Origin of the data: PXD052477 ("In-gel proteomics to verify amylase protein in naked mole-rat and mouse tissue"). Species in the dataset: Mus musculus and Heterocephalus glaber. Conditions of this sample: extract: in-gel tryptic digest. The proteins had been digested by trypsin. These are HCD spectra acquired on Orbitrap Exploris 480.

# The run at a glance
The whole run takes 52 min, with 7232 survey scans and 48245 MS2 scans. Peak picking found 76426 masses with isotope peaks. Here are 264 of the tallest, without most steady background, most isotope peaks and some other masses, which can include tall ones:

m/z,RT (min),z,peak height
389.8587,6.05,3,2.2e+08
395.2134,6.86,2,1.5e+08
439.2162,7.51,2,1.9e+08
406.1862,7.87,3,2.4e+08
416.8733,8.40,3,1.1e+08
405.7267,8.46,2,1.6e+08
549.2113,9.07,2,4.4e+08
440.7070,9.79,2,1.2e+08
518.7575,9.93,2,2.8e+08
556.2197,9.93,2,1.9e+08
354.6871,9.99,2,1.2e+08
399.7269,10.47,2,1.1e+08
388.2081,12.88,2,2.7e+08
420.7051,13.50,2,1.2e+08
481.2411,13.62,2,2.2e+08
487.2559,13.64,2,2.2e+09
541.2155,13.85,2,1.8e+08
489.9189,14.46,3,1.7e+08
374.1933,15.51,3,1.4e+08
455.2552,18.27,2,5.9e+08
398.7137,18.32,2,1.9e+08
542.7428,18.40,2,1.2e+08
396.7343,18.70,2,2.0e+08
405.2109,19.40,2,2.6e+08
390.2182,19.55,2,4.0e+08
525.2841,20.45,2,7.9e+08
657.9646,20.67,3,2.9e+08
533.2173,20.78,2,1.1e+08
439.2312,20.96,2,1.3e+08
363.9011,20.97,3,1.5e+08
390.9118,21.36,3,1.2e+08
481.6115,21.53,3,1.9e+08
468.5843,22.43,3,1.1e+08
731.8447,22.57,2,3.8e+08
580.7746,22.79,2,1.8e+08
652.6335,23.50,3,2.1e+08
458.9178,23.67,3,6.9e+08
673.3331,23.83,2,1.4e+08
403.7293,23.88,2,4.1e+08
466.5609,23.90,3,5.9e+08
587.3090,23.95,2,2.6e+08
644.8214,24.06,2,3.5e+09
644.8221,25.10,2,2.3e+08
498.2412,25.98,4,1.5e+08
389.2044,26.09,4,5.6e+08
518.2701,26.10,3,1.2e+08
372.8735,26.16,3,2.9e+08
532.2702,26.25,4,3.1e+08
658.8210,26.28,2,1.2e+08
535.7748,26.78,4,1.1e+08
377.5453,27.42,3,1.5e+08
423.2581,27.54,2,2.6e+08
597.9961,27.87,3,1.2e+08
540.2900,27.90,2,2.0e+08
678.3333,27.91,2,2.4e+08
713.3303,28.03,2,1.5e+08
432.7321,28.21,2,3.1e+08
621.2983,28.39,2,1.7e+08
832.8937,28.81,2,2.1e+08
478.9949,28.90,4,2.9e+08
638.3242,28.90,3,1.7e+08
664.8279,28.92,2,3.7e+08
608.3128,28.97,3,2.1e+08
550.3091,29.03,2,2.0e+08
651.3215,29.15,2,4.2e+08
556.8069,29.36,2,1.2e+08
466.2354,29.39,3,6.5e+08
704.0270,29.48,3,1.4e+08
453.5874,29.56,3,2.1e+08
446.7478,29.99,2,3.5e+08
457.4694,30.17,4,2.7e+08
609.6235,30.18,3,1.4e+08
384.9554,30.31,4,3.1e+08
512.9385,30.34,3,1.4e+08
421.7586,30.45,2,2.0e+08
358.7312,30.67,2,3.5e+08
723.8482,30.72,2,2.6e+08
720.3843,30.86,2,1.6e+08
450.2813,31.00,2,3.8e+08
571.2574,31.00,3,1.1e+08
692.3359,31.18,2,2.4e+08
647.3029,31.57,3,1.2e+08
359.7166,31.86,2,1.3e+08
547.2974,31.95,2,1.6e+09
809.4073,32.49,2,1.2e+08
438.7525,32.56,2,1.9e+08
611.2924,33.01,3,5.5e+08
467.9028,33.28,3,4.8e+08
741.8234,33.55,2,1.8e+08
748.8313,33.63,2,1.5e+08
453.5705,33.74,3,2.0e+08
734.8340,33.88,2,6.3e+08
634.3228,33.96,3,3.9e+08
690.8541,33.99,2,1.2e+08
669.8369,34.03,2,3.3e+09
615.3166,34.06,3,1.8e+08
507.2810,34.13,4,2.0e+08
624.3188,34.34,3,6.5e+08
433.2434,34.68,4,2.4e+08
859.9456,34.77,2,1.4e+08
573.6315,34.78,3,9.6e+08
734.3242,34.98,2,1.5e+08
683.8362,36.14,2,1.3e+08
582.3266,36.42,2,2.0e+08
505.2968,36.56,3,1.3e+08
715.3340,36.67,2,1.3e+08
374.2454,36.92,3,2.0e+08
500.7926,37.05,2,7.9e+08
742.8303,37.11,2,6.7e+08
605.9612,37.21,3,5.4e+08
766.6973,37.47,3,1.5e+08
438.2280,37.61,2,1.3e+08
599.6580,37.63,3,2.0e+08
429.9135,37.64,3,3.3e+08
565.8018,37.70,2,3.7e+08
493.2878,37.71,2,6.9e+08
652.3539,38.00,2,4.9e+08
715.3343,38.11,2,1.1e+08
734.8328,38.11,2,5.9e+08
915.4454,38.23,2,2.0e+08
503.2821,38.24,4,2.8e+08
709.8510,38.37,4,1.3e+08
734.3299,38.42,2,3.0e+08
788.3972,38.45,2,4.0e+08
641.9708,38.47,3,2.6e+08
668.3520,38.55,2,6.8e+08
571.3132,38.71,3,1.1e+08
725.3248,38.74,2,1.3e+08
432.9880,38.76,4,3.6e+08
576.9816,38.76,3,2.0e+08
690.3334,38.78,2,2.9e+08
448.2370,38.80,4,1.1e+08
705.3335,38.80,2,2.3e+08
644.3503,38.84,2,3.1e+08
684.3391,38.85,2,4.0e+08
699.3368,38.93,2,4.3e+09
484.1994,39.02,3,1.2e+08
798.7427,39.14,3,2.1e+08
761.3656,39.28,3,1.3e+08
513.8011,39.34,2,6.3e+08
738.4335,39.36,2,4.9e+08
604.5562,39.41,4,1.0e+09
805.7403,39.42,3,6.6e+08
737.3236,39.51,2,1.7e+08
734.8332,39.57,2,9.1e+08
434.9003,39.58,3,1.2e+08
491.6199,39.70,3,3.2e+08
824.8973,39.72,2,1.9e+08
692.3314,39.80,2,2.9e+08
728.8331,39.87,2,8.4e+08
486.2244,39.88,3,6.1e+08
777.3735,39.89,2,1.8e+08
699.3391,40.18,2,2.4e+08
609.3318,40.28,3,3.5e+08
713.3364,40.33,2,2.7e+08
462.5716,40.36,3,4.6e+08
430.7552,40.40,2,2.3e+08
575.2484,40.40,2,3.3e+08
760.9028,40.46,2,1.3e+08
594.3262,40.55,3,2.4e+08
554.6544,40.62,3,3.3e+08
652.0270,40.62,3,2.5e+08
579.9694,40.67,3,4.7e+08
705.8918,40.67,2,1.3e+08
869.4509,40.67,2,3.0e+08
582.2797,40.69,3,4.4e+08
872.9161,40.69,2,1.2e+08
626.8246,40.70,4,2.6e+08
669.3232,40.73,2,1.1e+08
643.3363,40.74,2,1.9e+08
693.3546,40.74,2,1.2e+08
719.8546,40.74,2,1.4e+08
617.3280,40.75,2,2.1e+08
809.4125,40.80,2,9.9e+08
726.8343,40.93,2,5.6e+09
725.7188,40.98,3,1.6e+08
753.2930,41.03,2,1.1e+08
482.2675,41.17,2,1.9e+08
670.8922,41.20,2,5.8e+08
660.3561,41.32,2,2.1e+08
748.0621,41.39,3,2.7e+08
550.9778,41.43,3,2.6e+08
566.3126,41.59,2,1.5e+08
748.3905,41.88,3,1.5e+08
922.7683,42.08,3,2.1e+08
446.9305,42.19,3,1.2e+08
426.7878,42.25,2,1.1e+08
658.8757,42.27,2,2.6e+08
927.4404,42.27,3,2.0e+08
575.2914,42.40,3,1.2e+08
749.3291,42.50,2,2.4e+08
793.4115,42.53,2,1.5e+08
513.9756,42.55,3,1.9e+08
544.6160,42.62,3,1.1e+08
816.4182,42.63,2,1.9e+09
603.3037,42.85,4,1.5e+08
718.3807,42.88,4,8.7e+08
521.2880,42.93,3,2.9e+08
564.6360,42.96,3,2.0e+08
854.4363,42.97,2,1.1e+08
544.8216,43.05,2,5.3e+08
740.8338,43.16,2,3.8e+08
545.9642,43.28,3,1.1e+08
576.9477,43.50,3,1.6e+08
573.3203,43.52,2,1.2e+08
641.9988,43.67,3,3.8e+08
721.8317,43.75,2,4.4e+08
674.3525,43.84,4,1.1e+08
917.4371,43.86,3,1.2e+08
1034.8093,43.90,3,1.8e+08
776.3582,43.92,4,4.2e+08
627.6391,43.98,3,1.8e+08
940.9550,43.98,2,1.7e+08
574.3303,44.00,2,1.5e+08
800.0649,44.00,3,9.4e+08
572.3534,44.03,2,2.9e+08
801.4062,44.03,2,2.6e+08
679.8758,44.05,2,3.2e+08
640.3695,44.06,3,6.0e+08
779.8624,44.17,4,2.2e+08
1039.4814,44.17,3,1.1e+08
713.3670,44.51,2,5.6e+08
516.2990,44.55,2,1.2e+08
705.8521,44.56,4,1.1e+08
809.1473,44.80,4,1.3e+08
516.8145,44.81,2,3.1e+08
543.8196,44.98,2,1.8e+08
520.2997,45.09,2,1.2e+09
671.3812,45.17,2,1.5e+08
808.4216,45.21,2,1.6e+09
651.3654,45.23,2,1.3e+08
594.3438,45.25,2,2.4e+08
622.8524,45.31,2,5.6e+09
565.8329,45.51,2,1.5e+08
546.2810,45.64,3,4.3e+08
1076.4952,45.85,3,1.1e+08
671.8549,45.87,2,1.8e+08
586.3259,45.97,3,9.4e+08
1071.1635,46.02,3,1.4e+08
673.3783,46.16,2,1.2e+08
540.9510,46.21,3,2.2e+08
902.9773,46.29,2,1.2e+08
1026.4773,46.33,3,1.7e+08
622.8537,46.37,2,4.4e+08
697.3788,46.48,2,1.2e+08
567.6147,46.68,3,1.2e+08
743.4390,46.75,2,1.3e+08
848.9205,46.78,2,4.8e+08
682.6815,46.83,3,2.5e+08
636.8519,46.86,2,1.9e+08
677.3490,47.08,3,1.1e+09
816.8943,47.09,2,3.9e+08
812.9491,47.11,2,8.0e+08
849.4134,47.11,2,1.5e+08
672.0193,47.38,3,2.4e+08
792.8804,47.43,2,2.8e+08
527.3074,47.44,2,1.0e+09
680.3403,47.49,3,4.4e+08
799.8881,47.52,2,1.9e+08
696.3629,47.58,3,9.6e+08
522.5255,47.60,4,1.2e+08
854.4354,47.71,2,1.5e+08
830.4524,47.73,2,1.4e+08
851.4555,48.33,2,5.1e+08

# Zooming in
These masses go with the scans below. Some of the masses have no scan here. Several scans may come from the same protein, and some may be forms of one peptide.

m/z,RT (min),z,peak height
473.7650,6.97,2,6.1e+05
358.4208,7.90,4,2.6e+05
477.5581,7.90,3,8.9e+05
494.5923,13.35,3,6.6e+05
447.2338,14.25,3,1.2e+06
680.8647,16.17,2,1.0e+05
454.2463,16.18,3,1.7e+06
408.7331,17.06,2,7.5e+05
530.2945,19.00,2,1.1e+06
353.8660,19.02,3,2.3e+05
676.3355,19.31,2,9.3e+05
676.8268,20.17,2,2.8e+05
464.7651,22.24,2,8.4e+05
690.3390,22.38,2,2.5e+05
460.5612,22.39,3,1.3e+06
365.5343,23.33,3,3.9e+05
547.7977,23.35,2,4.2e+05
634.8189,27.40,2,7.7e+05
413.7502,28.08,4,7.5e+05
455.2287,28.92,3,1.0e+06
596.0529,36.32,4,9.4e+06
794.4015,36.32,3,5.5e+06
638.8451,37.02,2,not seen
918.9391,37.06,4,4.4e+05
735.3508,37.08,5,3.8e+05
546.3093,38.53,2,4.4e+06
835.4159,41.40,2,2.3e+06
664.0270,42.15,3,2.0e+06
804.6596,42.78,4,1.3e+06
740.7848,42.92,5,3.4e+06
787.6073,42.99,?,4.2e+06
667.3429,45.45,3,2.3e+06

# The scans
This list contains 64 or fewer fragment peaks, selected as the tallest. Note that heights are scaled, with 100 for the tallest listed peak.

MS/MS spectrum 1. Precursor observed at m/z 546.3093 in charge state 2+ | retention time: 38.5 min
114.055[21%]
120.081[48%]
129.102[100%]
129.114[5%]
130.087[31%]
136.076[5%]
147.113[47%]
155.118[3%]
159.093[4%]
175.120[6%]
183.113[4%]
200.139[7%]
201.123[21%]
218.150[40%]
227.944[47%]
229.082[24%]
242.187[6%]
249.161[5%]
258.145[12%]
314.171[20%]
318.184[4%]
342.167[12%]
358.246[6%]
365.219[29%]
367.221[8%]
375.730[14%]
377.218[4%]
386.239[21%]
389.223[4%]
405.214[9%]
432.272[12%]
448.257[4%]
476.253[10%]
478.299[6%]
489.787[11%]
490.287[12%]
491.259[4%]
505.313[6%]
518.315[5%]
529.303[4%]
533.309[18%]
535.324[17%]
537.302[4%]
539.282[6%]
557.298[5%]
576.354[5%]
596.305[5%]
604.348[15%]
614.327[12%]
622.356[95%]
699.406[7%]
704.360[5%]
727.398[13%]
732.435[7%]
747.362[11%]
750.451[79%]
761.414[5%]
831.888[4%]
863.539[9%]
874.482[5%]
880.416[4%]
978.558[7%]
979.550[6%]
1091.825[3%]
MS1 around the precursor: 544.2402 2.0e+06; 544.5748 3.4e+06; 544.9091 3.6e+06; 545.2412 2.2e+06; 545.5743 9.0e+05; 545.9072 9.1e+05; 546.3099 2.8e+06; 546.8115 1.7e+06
Proposed peptide: [Acetyl]-ADIKSGIFAK (very high)
From: Amphiphysin (Amph, A0AAX6NZA3, Heterocephalus glaber)
Peak assignments: 114.055: b1; 120.081: immonium F; 129.102: y1-H2O; 130.087: y1-NH3; 147.113: y1; 200.139: y2-H2O; 201.123: y2-NH3; 218.150: y2; 229.082: b2; 242.187: internal-IK; 258.145: internal-SGI; 314.171: a3; 318.184: internal-GIF; 342.167: b3; 365.219: y3; 367.221: y7-NH3 2+; 375.730: y7 2+; 386.239: internal-IKSG; 405.214: internal-SGIF; 432.272: y8 2+; 478.299: y4; 489.787: y9 2+; 490.287: y9 2+ 13C; 535.324: y5; 537.302: precursor-H2O 2+; 539.282: b5-H2O; 557.298: b5; 596.305: b6-H2O; 604.348: y6-H2O; 622.356: y6; 699.406: a7; 727.398: b7; 732.435: y7-H2O; 750.451: y7; 863.539: y8; 978.558: y9

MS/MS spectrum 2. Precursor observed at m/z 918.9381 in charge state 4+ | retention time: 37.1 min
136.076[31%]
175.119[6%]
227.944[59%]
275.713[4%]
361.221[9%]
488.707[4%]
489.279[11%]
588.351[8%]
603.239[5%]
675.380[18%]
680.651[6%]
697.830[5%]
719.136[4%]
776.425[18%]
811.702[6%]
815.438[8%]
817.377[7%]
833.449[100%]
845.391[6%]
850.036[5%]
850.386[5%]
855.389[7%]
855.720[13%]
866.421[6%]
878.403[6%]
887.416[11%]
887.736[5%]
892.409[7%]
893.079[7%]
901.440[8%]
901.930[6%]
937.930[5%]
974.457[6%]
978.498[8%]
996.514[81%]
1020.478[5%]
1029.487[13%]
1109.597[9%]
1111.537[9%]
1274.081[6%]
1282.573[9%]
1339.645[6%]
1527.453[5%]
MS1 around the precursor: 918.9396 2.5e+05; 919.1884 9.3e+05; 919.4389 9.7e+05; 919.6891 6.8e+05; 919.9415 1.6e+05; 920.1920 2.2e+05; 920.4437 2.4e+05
Proposed peptide: EQM[Oxidation]EKDIQEHKFIEAGQYNDNLYGTSVQSVR (high)
From: Disks large homolog 2 (Dlg2, Q91XM9, Mus musculus)
Peak assignments: 136.076: immonium Y; 175.119: y1; 361.221: y3; 489.279: y4; 588.351: y5; 675.380: y6; 697.830: b11-H2O 2+; 776.425: y7; 815.438: y8-H2O; 817.377: b20 3+; 833.449: y8; 855.389: b21 3+; 855.720: b21 3+ 13C; 893.079: b22 3+; 978.498: y9-H2O; 996.514: y9; 1020.478: b17-H2O 2+; 1029.487: b17 2+; 1109.597: y10; 1282.573: b21 2+

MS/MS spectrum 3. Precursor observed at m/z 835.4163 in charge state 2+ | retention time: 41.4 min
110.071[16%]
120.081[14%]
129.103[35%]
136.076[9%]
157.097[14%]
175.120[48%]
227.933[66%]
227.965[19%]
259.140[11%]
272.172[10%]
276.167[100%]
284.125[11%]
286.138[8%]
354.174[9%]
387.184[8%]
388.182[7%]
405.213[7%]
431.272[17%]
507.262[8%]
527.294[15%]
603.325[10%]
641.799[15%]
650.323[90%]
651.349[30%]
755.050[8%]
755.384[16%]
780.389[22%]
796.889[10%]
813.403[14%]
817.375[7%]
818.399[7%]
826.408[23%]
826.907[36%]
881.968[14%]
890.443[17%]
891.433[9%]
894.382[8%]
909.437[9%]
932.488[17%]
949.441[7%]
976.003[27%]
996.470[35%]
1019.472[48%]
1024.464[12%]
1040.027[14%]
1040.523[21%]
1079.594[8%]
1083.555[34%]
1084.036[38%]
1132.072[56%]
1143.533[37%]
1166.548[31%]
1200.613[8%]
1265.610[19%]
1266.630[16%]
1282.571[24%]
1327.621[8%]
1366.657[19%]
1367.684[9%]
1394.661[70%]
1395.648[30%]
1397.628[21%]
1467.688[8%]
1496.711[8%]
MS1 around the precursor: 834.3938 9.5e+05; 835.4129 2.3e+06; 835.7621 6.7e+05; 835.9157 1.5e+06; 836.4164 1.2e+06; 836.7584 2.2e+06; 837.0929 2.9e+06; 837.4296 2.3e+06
Proposed peptide: GVVDRFSEEFVETR (very high)
From: Sorting nexin-30 (Snx30, Q8CE50, Mus musculus)
Peak assignments: 120.081: immonium F; 129.103: a2; 157.097: b2; 175.120: y1; 259.140: y2-NH3; 276.167: y2; 388.182: y3-NH3; 405.213: y3; 527.294: b5; 650.323: y10 2+; 651.349: y5; 780.389: y6; 826.408: precursor-H2O 2+; 826.907: precursor-NH3 2+; 890.443: b8; 891.433: y7-H2O; 909.437: y7; 996.470: y8; 1019.472: b9; 1143.533: y9; 1166.548: b10; 1265.610: b11; 1394.661: b12; 1397.628: y11-NH3; 1496.711: y12-NH3

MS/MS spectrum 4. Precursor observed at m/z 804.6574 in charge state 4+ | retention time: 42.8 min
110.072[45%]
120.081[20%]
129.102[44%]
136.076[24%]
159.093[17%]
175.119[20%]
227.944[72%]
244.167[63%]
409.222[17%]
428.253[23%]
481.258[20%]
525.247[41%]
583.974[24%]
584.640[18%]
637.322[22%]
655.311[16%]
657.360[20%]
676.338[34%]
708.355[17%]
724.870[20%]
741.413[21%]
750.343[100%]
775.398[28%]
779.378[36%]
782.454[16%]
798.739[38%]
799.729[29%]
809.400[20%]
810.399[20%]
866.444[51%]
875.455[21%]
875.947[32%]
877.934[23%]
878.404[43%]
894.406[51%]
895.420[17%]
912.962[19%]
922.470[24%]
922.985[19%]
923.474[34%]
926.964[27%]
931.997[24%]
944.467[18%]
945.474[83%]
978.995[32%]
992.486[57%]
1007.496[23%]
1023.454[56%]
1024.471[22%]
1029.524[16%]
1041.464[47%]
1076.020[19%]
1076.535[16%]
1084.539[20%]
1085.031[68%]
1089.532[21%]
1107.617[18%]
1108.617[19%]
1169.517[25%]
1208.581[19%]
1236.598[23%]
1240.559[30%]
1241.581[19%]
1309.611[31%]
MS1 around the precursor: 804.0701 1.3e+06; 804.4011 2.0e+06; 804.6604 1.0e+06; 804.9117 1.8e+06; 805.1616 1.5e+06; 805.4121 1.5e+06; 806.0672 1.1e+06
Proposed peptide: GASHEQAAAALKGAGQTVTIIAQYQPEDYAR (high)
From: Disks large homolog 2 (Dlg2, Q91XM9, Mus musculus)
Peak assignments: 110.072: immonium H; 136.076: immonium Y; 175.119: y1; 409.222: y3; 583.974: b19 3+; 724.870: b16 2+; 750.343: y6; 775.398: b17 2+; 866.444: b19-H2O 2+; 875.455: b19 2+; 875.947: y15-NH3 2+; 878.404: y7; 894.406: b10; 922.985: b20-H2O 2+; 923.474: b20-NH3 2+; 931.997: b20 2+; 1007.496: b11; 1023.454: y8-H2O; 1041.464: y8; 1169.517: y9; 1240.559: y10

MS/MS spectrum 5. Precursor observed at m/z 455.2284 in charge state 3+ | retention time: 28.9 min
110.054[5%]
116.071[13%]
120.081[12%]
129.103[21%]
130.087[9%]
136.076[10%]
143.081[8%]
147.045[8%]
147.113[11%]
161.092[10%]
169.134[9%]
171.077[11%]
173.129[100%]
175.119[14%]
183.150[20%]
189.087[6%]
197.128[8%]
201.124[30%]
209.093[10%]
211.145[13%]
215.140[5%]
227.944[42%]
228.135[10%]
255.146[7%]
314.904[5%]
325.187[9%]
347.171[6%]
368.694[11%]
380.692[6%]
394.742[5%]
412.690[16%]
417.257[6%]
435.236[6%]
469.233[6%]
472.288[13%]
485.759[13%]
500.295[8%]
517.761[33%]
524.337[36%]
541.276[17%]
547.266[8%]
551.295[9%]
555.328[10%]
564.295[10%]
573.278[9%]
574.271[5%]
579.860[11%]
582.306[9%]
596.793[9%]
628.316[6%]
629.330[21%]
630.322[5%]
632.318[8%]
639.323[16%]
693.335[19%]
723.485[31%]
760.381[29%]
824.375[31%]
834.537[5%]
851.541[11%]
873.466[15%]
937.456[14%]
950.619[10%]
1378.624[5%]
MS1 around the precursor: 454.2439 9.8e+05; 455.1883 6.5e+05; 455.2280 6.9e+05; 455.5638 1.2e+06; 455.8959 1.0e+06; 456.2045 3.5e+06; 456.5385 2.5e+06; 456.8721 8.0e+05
Proposed peptide: SLEPLMEM[Oxidation]NKR (very high)
From: Disks large homolog 2 (Dlg2, Q91XM9, Mus musculus)
Peak assignments: 173.129: a2; 175.119: y1; 201.124: b2; 347.171: y5 2+; 380.692: y6-CH4SO 2+; 412.690: y6 2+; 417.257: y3; 469.233: y7 2+; 485.759: y8-CH4SO 2+; 500.295: y4-CH4SO; 517.761: y8 2+; 547.266: y4-NH3; 564.295: y4; 573.278: y9-H2O 2+; 693.335: y5; 760.381: y6-CH4SO; 824.375: y6; 873.466: y7-CH4SO; 937.456: y7

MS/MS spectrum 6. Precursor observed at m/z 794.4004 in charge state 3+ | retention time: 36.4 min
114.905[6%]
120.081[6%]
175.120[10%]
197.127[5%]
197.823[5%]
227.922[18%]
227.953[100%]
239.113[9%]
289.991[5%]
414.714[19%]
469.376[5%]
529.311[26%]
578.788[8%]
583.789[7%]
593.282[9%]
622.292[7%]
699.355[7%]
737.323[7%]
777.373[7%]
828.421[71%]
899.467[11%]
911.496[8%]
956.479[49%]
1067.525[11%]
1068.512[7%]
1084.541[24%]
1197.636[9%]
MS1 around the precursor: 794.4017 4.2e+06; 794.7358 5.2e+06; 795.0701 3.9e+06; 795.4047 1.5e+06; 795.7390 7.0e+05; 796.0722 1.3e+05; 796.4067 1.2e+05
Proposed peptide: LGDQHADKAFTIQGAPSDSGPLR (high)
From: Amphiphysin (Amph, A0AAX6NZA3, Heterocephalus glaber)
Peak assignments: 120.081: immonium F; 175.120: y1; 414.714: y8 2+; 529.311: y5; 583.789: b11-H2O 2+; 622.292: b6; 699.355: y20 3+; 737.323: b7; 828.421: y8; 899.467: y9; 956.479: y10; 1067.525: y11-NH3; 1084.541: y11; 1197.636: y12

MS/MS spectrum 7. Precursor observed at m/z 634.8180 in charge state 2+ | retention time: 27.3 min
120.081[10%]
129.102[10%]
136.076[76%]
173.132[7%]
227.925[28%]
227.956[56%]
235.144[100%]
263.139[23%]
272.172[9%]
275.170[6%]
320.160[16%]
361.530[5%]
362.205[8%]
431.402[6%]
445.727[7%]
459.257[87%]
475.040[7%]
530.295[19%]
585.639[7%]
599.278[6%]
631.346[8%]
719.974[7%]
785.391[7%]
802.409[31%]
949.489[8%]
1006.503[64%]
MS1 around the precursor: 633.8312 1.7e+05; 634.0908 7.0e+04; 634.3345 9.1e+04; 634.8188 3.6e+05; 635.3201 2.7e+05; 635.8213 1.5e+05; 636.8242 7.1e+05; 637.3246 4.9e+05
Proposed peptide: YVGFGNTAPSQK (very high)
From: ADP-ribosylation factor GTPase-activating protein 1 (GW7_09736, G5C8D6, Heterocephalus glaber)
Peak assignments: 120.081: immonium F; 129.102: y1-H2O; 136.076: immonium Y; 235.144: a2; 263.139: b2; 275.170: y2; 320.160: b3; 362.205: y3; 459.257: y4; 530.295: y5; 631.346: y6; 785.391: y8-NH3; 802.409: y8; 949.489: y9; 1006.503: y10

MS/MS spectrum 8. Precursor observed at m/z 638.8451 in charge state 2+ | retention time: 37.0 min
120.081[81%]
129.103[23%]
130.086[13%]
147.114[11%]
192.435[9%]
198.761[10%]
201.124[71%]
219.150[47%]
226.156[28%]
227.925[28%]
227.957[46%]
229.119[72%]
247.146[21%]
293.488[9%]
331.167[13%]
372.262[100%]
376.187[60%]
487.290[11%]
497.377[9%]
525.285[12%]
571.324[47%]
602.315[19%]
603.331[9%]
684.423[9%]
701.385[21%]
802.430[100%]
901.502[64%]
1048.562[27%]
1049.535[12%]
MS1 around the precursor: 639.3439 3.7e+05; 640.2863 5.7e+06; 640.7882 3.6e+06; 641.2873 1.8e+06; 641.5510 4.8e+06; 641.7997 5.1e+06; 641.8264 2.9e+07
Proposed peptide: DLFVTVDDPKK (very high)
From: Sorting nexin-30 (Snx30, Q8CE50, Mus musculus)
Peak assignments: 120.081: immonium F; 129.103: y1-H2O; 130.086: y1-NH3; 147.114: y1; 201.124: a2; 219.150: internal-FV-CO; 226.156: internal-PK; 229.119: b2; 247.146: internal-FV; 372.262: y3; 376.187: b3; 487.290: y4; 602.315: y5; 701.385: y6; 802.430: y7; 901.502: y8; 1048.562: y9

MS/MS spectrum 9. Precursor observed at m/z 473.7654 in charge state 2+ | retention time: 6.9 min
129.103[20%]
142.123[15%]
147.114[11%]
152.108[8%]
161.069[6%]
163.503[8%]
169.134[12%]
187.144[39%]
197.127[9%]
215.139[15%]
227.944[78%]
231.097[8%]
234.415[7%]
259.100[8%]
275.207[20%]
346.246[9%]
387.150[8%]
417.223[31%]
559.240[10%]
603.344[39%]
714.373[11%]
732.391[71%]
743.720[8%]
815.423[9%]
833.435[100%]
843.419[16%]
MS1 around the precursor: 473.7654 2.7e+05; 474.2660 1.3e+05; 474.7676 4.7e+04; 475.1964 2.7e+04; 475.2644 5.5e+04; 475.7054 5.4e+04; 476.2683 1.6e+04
Proposed peptide: LTEEQAKK (very high)
From: Disks large homolog 2 (Dlg2, Q91XM9, Mus musculus)
Peak assignments: 129.103: y1-H2O; 147.114: y1; 187.144: a2; 197.127: b2-H2O; 215.139: b2; 231.097: internal-TE; 275.207: y2; 346.246: y3; 387.150: internal-EEQ; 417.223: y7 2+; 603.344: y5; 714.373: y6-H2O; 732.391: y6; 815.423: y7-H2O; 833.435: y7

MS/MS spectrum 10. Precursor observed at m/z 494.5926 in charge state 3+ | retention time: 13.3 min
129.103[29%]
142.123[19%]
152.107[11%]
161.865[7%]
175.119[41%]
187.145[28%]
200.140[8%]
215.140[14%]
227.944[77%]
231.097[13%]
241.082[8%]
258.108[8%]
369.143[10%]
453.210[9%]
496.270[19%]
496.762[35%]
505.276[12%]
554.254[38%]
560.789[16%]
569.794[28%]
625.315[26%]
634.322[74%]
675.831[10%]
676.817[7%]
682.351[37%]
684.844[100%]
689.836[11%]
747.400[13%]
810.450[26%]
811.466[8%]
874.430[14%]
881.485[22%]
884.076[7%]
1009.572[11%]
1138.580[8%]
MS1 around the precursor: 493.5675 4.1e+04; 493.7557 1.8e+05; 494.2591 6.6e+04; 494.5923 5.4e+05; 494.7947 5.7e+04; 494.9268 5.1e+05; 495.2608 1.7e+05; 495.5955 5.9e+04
Compared with scan 9, this peptide measures about 535.24 Da heavier. The peaks in common include scan 9's b2. Shifted by that mass, divided by the ion's charge: that scan's y1 to 682.351 (y5 here), y2 to 810.450 (y6 here), y3 to 881.485 (y7 here), y5 to 1138.580 (y9 here), y7 2+ to 684.844 (y11 2+ here).
Proposed peptide: LTEEQAKKTYDR (very high)
From: Disks large homolog 2 (Dlg2, Q91XM9, Mus musculus)
Peak assignments: 175.119: y1; 187.145: a2; 200.140: internal-AK; 215.140: b2; 231.097: internal-TE; 258.108: internal-EQ; 453.210: y3; 496.270: y8-H2O 2+; 496.762: y8-NH3 2+; 505.276: y8 2+; 554.254: y4; 560.789: y9-H2O 2+; 569.794: y9 2+; 625.315: y10-H2O 2+; 634.322: y10 2+; 675.831: y11-H2O 2+; 682.351: y5; 684.844: y11 2+; 810.450: y6; 881.485: y7; 1138.580: y9

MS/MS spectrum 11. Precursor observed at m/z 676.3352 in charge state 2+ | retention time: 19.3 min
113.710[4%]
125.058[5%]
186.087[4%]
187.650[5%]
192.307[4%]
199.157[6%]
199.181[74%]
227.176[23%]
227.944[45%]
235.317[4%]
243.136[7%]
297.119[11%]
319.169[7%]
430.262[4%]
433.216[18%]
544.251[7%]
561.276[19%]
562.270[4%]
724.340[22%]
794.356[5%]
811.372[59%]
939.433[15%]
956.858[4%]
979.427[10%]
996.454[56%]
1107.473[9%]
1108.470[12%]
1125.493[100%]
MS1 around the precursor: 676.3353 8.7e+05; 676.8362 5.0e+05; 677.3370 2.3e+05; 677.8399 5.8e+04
Proposed peptide: LIEGQSYQNSGR (very high)
From: ADP-ribosylation factor GTPase-activating protein 1 (GW7_09736, G5C8D6, Heterocephalus glaber)
Peak assignments: 186.087: internal-GQ; 199.181: a2; 227.176: b2; 243.136: internal-IE; 319.169: y3; 433.216: y4; 544.251: y5-NH3; 561.276: y5; 724.340: y6; 811.372: y7; 939.433: y8; 979.427: y9-NH3; 996.454: y9; 1107.473: y10-H2O; 1108.470: y10-NH3; 1125.493: y10

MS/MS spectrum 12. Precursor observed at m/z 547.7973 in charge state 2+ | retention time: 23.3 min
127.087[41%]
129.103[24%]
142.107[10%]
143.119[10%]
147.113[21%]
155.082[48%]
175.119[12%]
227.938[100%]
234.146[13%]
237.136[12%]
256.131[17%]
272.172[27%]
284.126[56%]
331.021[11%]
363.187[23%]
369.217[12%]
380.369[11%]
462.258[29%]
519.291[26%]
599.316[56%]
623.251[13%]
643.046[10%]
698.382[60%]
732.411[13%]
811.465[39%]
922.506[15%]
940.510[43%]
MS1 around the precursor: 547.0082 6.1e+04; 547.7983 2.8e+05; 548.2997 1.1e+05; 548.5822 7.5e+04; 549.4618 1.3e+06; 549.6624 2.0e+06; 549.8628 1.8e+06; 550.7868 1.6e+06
Proposed peptide: GPELVHVSEK (very high)
From: Disks large homolog 2 (Dlg2, Q91XM9, Mus musculus) (or a close relative)
Peak assignments: 127.087: a2; 129.103: y1-H2O; 147.113: y1; 155.082: b2; 237.136: internal-VH; 256.131: a3; 284.126: b3; 363.187: y3; 462.258: y4; 519.291: y9 2+; 599.316: y5; 698.382: y6; 732.411: b7; 811.465: y7; 922.506: y8-H2O; 940.510: y8

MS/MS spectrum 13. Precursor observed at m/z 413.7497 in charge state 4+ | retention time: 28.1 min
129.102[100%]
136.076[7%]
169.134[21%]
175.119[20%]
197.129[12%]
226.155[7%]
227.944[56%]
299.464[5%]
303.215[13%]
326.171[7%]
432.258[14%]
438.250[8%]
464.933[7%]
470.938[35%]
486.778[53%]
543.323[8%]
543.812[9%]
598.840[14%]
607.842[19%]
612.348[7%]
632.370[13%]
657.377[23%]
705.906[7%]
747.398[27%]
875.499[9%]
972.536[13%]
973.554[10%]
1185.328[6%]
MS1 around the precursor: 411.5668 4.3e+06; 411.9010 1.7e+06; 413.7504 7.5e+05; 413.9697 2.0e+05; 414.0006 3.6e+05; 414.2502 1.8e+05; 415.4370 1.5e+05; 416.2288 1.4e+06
Proposed peptide: IKPVELPKDSLEKR (very high)
From: T-complex protein 11-like protein 1 (Tcp11l1, G5AN91, Heterocephalus glaber)
Peak assignments: 169.134: internal-PV-CO; 175.119: y1; 197.129: internal-PV; 226.155: internal-KP; 303.215: y2; 326.171: internal-PVE; 432.258: y3; 438.250: y7 2+; 470.938: y12 3+; 486.778: y8 2+; 543.323: y9 2+; 598.840: y10-H2O 2+; 607.842: y10 2+; 632.370: y5; 657.377: y11 2+; 705.906: y12 2+; 747.398: y6; 875.499: y7

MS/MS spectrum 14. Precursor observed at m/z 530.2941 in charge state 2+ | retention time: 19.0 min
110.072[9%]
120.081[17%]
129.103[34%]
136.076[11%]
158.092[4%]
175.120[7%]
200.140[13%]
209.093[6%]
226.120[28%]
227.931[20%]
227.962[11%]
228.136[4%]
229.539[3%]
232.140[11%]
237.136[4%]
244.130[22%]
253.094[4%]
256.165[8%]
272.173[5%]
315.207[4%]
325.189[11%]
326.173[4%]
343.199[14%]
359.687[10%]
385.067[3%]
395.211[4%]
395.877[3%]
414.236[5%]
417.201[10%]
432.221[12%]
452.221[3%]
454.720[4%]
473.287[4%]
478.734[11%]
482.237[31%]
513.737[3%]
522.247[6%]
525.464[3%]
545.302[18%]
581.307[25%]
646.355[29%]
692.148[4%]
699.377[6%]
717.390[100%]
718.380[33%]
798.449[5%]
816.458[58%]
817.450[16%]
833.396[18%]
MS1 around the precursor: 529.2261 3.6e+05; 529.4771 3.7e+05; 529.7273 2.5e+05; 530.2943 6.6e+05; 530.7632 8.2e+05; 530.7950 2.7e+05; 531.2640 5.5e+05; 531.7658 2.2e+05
Proposed peptide: DKVATLAEGR (very high)
From: ADP-ribosylation factor GTPase-activating protein 1 (GW7_09736, G5C8D6, Heterocephalus glaber)
Peak assignments: 158.092: y1-NH3; 175.120: y1; 226.120: b2-H2O; 232.140: y2; 244.130: b2; 315.207: a3; 325.189: b3-H2O; 326.173: b3-NH3; 343.199: b3; 414.236: b4; 432.221: y4; 545.302: y5; 646.355: y6; 699.377: y7-H2O; 717.390: y7; 798.449: y8-H2O; 816.458: y8

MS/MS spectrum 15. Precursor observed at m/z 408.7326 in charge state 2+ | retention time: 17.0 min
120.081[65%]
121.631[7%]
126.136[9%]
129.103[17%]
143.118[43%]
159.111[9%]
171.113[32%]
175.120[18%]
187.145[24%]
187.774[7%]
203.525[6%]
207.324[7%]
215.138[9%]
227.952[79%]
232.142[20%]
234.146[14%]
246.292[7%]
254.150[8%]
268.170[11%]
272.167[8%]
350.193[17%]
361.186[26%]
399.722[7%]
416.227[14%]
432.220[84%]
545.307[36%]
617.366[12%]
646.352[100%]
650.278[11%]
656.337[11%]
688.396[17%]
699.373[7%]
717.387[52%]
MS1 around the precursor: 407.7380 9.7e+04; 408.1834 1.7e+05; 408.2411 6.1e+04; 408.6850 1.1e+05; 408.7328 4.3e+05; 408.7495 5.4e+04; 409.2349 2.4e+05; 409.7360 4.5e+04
Against scan 14, this peptide measures about 243.12 Da lighter. Shared peaks include scan 14's y1, y2, y4, y5, y6 and y7. Shifted by that mass: that scan's b4 to 171.113 (b2 here).
Proposed peptide: VATLAEGR (very high)
From: ADP-ribosylation factor GTPase-activating protein 1 (GW7_09736, G5C8D6, Heterocephalus glaber)
Peak assignments: 143.118: a2; 171.113: b2; 175.120: y1; 187.145: internal-TL-CO; 215.138: internal-TL; 232.142: y2; 254.150: b3-H2O; 350.193: y7-H2O 2+; 361.186: y3; 399.722: precursor-H2O 2+; 432.220: y4; 545.307: y5; 646.352: y6; 699.373: y7-H2O; 717.387: y7

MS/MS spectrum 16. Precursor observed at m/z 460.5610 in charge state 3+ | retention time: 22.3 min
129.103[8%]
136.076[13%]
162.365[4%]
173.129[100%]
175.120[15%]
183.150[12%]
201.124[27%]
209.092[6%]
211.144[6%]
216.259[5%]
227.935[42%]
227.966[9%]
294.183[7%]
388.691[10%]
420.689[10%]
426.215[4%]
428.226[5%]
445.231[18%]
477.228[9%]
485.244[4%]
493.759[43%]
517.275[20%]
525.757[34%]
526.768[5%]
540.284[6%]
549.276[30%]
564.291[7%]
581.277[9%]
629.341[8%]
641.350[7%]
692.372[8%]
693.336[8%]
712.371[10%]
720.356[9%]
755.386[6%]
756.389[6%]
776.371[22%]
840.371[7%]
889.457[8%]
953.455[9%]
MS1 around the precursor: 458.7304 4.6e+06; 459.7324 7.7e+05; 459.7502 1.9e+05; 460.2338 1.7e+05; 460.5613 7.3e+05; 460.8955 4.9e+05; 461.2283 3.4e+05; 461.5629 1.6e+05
Against scan 5, this peptide measures about 16.00 Da heavier. Shared peaks include that scan's b2, y1, y4 and y5. Moved by the same mass, divided by the ion's charge: scan 5's y6 to 840.371, y6 2+ to 420.689, y7 to 953.455, y7 2+ to 477.228, y8 2+ to 525.757.
Proposed peptide: SLEPLM[Oxidation]EM[Oxidation]NKR (very high)
From: Disks large homolog 2 (Dlg2, Q91XM9, Mus musculus)
Peak assignments: 173.129: a2; 175.120: y1; 183.150: internal-PL-CO; 201.124: b2; 211.144: internal-PL; 388.691: y6-CH4SO 2+; 420.689: y6 2+; 445.231: y7-CH4SO 2+; 477.228: y7 2+; 493.759: y8-CH4SO 2+; 525.757: y8 2+; 564.291: y4; 581.277: y9-H2O 2+; 629.341: y5-CH4SO; 693.336: y5; 776.371: y6-CH4SO; 840.371: y6; 889.457: y7-CH4SO; 953.455: y7

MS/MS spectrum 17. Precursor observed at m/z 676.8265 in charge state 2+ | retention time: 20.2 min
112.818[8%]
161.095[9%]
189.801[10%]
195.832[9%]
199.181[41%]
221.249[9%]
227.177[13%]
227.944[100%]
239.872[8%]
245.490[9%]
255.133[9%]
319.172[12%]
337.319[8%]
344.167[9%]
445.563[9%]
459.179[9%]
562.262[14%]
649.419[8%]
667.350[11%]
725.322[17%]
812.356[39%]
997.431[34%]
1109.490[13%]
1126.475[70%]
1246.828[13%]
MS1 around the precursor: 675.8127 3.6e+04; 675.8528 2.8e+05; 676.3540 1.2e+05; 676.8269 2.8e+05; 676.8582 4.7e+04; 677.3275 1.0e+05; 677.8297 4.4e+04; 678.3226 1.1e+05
Compared with scan 11, the neutral mass is about 0.98 Da heavier. Shared peaks include that scan's b2 and y3. Moved by the same mass: that scan's y5 to 562.262, y6 to 725.322, y7 to 812.356, y9 to 997.431, y10 to 1126.475.
Proposed peptide: LIEGQSYQN[Deamidated]SGR (moderate); LIEGQSYQ[Deamidated]NSGR (very low)
From: ADP-ribosylation factor GTPase-activating protein 1 (GW7_09736, G5C8D6, Heterocephalus glaber)
Peak assignments (best match): 199.181: a2; 227.177: b2; 319.172: y3; 562.262: y5; 725.322: y6; 812.356: y7; 997.431: y9; 1126.475: y10

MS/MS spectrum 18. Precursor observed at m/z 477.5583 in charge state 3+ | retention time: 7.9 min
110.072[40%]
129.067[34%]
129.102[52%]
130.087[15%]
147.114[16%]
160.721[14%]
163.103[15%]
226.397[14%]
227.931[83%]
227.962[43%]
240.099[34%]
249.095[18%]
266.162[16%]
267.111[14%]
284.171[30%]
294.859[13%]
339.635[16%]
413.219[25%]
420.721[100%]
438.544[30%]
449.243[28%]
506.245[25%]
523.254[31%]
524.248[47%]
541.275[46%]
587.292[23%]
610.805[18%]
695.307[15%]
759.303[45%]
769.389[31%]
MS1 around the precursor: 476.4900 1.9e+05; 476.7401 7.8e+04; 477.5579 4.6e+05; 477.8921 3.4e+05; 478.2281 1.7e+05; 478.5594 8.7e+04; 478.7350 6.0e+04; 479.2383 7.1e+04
Proposed peptide: EQM[Oxidation]EKDIQEHK (very high)
From: Disks large homolog 2 (Dlg2, Q91XM9, Mus musculus) (or a close relative)
Peak assignments: 110.072: immonium H; 129.102: y1-H2O; 130.087: y1-NH3; 147.114: y1; 240.099: b2-H2O; 266.162: y2-H2O; 267.111: internal-EH; 284.171: y2; 413.219: y3; 449.243: y7 2+; 523.254: y4-H2O; 524.248: y4-NH3; 541.275: y4; 587.292: y9 2+; 759.303: b6-H2O; 769.389: y6

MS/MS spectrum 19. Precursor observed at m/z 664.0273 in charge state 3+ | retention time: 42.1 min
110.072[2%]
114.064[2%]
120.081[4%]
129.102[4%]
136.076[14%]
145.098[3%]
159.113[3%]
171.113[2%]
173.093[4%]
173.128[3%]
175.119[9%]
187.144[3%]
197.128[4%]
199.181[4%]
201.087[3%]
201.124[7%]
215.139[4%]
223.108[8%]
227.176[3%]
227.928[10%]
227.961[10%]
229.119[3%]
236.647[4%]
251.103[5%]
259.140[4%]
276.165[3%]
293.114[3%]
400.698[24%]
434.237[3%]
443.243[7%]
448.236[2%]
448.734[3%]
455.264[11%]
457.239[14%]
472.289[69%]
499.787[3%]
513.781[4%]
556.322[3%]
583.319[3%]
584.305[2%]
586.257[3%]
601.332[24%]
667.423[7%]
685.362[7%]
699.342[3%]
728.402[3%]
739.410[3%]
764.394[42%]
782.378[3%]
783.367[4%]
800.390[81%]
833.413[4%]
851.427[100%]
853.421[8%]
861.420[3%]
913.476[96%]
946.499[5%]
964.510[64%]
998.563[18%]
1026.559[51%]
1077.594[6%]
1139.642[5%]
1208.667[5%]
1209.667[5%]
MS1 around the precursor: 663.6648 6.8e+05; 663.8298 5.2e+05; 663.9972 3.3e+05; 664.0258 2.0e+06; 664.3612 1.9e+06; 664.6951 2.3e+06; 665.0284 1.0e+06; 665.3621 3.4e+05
Proposed peptide: TLRGQEDLILSYEPVTR (very high)
From: Disks large homolog 2 (Dlg2, Q91XM9, Mus musculus)
Peak assignments: 136.076: immonium Y; 173.128: internal-LS-CO; 175.119: y1; 187.144: a2; 197.128: b2-H2O; 199.181: internal-LI-CO; 201.124: internal-LS; 215.139: b2; 223.108: internal-SY-CO; 227.176: internal-LI; 229.119: internal-DL; 236.647: y4 2+; 251.103: internal-SY; 259.140: y2-NH3; 276.165: y2; 293.114: internal-YE; 400.698: b7 2+; 448.236: b8-H2O 2+; 455.264: y4-NH3; 457.239: b8 2+; 472.289: y4; 513.781: b9 2+; 556.322: b5; 583.319: y5-H2O; 584.305: y5-NH3; 601.332: y5; 685.362: b6; 764.394: y6; 782.378: b7-H2O; 783.367: b7-NH3; 800.390: b7; 833.413: y7-H2O; 851.427: y7; 913.476: b8; 946.499: y8-H2O; 964.510: y8; 998.563: a9; 1026.559: b9; 1077.594: y9; 1139.642: b10; 1208.667: b11-H2O; 1209.667: b11-H2O 13C

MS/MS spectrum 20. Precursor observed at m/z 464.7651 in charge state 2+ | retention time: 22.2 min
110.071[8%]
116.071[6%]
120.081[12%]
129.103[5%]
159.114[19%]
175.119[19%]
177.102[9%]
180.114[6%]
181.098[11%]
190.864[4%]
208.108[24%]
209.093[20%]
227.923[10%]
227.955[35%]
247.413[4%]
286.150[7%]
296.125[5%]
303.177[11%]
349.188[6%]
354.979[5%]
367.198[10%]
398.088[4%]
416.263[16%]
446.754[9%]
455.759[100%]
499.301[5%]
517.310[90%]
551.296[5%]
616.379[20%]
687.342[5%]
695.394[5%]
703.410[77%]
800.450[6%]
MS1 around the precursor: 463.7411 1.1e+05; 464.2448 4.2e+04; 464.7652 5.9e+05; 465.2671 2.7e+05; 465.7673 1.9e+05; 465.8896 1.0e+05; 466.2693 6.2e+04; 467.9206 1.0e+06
Proposed peptide: QPSVTLQR (very high)
From: Disks large homolog 2 (Dlg2, Q91XM9, Mus musculus)
Peak assignments: 175.119: y1; 208.108: b2-H2O; 209.093: b2-NH3; 286.150: y2-NH3; 296.125: b3-NH3; 303.177: y2; 416.263: y3; 455.759: precursor-H2O 2+; 499.301: y4-H2O; 517.310: y4; 616.379: y5; 703.410: y6

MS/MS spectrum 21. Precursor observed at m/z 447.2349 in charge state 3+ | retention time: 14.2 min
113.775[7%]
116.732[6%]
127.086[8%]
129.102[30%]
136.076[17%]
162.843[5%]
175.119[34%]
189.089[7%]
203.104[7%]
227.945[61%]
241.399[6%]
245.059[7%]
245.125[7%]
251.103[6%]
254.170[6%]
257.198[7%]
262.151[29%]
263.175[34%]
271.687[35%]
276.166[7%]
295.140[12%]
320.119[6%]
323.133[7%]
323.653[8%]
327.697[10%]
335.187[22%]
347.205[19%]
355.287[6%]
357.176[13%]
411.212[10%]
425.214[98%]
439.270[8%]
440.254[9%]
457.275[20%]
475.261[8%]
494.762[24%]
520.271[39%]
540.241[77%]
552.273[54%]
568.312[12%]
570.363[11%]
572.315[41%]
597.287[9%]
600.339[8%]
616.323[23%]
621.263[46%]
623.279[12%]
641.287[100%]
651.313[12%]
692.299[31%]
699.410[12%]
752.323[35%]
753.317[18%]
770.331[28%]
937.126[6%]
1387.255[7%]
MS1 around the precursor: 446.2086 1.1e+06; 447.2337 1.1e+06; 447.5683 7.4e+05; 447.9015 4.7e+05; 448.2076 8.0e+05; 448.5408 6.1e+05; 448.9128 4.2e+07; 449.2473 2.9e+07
Proposed peptide: KKAEIETDYSR (very high)
From: SLIT-ROBO Rho GTPase-activating protein 2 (Srgap2, A0AAX6RPJ9, Heterocephalus glaber)
Peak assignments: 129.102: b2 2+; 136.076: immonium Y; 175.119: y1; 245.125: y2-NH3; 251.103: internal-YS; 257.198: b2; 262.151: y2; 425.214: y3; 439.270: b4-H2O; 440.254: b4-NH3; 457.275: b4; 540.241: y4; 570.363: b5; 597.287: y10-H2O 2+; 623.279: y5-H2O; 641.287: y5; 699.410: b6; 752.323: y6-H2O; 770.331: y6
Apparently also in the isolation window: ARDYDAMGSQTK/3 at m/z 448.21, with 520.271: y5; 621.263: b5; 651.313: y6; 692.299: b6

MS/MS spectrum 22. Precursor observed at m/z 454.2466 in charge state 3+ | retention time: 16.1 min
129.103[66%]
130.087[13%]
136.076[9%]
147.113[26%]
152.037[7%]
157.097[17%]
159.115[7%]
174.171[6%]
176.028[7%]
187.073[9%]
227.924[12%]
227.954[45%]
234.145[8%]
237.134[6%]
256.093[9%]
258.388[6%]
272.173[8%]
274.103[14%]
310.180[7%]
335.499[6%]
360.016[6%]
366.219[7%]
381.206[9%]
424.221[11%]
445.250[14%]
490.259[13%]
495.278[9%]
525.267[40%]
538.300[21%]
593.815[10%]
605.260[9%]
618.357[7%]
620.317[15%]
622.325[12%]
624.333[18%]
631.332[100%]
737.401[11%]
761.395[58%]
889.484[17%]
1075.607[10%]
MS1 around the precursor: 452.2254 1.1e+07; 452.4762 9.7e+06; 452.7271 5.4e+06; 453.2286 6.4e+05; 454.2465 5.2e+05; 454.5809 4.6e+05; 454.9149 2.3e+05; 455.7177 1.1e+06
Proposed peptide: VGESVKHVTGGYK (very high)
From: Sorting nexin-30 (Snx30, Q8CE50, Mus musculus)
Peak assignments: 129.103: a2; 130.087: y1-NH3; 136.076: immonium Y; 147.113: y1; 157.097: b2; 187.073: internal-GE; 237.134: internal-HV; 256.093: internal-GES-H2O; 274.103: internal-GES; 310.180: y2; 381.206: y7 2+; 424.221: y4; 445.250: y8 2+; 525.267: y5; 538.300: y10 2+; 593.815: y11-H2O 2+; 622.325: y12-H2O 2+; 624.333: y6; 631.332: y12 2+; 737.401: b7; 761.395: y7; 889.484: y8; 1075.607: y10

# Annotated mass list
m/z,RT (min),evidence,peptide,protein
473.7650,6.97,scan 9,LTEEQAKK,Dlg2
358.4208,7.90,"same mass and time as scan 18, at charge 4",EQM[Oxidation]EKDIQEHK,Dlg2 (or a close relative)
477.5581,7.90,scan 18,EQM[Oxidation]EKDIQEHK,Dlg2 (or a close relative)
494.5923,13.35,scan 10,LTEEQAKKTYDR,Dlg2
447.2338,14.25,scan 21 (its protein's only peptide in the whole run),KKAEIETDYSR,Srgap2 (rests on one peptide)
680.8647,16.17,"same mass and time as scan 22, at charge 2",VGESVKHVTGGYK,Snx30
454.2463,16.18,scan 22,VGESVKHVTGGYK,Snx30
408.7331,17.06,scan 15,VATLAEGR,ADP-ribosylation factor GTPase-activating protein 1 (G5C8D6)
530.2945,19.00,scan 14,DKVATLAEGR,ADP-ribosylation factor GTPase-activating protein 1 (G5C8D6)
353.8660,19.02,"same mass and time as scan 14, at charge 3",DKVATLAEGR,ADP-ribosylation factor GTPase-activating protein 1 (G5C8D6)
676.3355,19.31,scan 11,LIEGQSYQNSGR,ADP-ribosylation factor GTPase-activating protein 1 (G5C8D6)
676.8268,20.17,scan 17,LIEGQSYQN[Deamidated]SGR (site uncertain),ADP-ribosylation factor GTPase-activating protein 1 (G5C8D6)
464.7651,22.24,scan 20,QPSVTLQR,Dlg2
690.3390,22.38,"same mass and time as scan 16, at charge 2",SLEPLM[Oxidation]EM[Oxidation]NKR,Dlg2
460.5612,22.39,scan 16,SLEPLM[Oxidation]EM[Oxidation]NKR,Dlg2
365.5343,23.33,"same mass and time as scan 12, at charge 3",GPELVHVSEK,Dlg2 (or a close relative)
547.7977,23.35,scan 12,GPELVHVSEK,Dlg2 (or a close relative)
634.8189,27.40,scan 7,YVGFGNTAPSQK,ADP-ribosylation factor GTPase-activating protein 1 (G5C8D6)
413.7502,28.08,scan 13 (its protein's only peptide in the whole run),IKPVELPKDSLEKR,Tcp11l1 (rests on one peptide)
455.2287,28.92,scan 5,SLEPLMEM[Oxidation]NKR,Dlg2
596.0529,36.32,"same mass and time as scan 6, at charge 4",LGDQHADKAFTIQGAPSDSGPLR,Amph
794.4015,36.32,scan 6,LGDQHADKAFTIQGAPSDSGPLR,Amph
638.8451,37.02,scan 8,DLFVTVDDPKK,Snx30
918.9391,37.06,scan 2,EQM[Oxidation]EKDIQEHKFIEAGQYNDNLYGTSVQSVR,Dlg2
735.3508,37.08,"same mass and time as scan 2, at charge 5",EQM[Oxidation]EKDIQEHKFIEAGQYNDNLYGTSVQSVR,Dlg2
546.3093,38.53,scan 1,[Acetyl]-ADIKSGIFAK,Amph
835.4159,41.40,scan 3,GVVDRFSEEFVETR,Snx30
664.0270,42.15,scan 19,TLRGQEDLILSYEPVTR,Dlg2
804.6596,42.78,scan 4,GASHEQAAAALKGAGQTVTIIAQYQPEDYAR,Dlg2
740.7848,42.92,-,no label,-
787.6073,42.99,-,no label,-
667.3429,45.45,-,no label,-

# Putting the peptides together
- Scans 1 and 6: 2 peptides of Amphiphysin (Amph, A0AAX6NZA3, Heterocephalus glaber). These scans cover residues 2-11 and 234-256 of its 682 residues.
- Scans 2, 4, 5, 9, 10, 12, 16, 18, 19 and 20: 9 peptides of Disks large homolog 2 (Dlg2, Q91XM9, Mus musculus). These scans cover residues 38-47, 404-411, 477-507, 640-656, 715-745 and 782-804 of its 852 residues. 2 of the peptides could also come from a close relative.
- Scans 3, 8 and 22: 3 peptides of Sorting nexin-30 (Snx30, Q8CE50, Mus musculus). These scans cover residues 90-100, 163-176 and 222-234 of its 437 residues.
- Scans 7, 11, 14, 15 and 17: 4 peptides of ADP-ribosylation factor GTPase-activating protein 1 (GW7_09736, G5C8D6, Heterocephalus glaber). These scans cover residues 113-122, 183-194 and 313-324 of its 414 residues.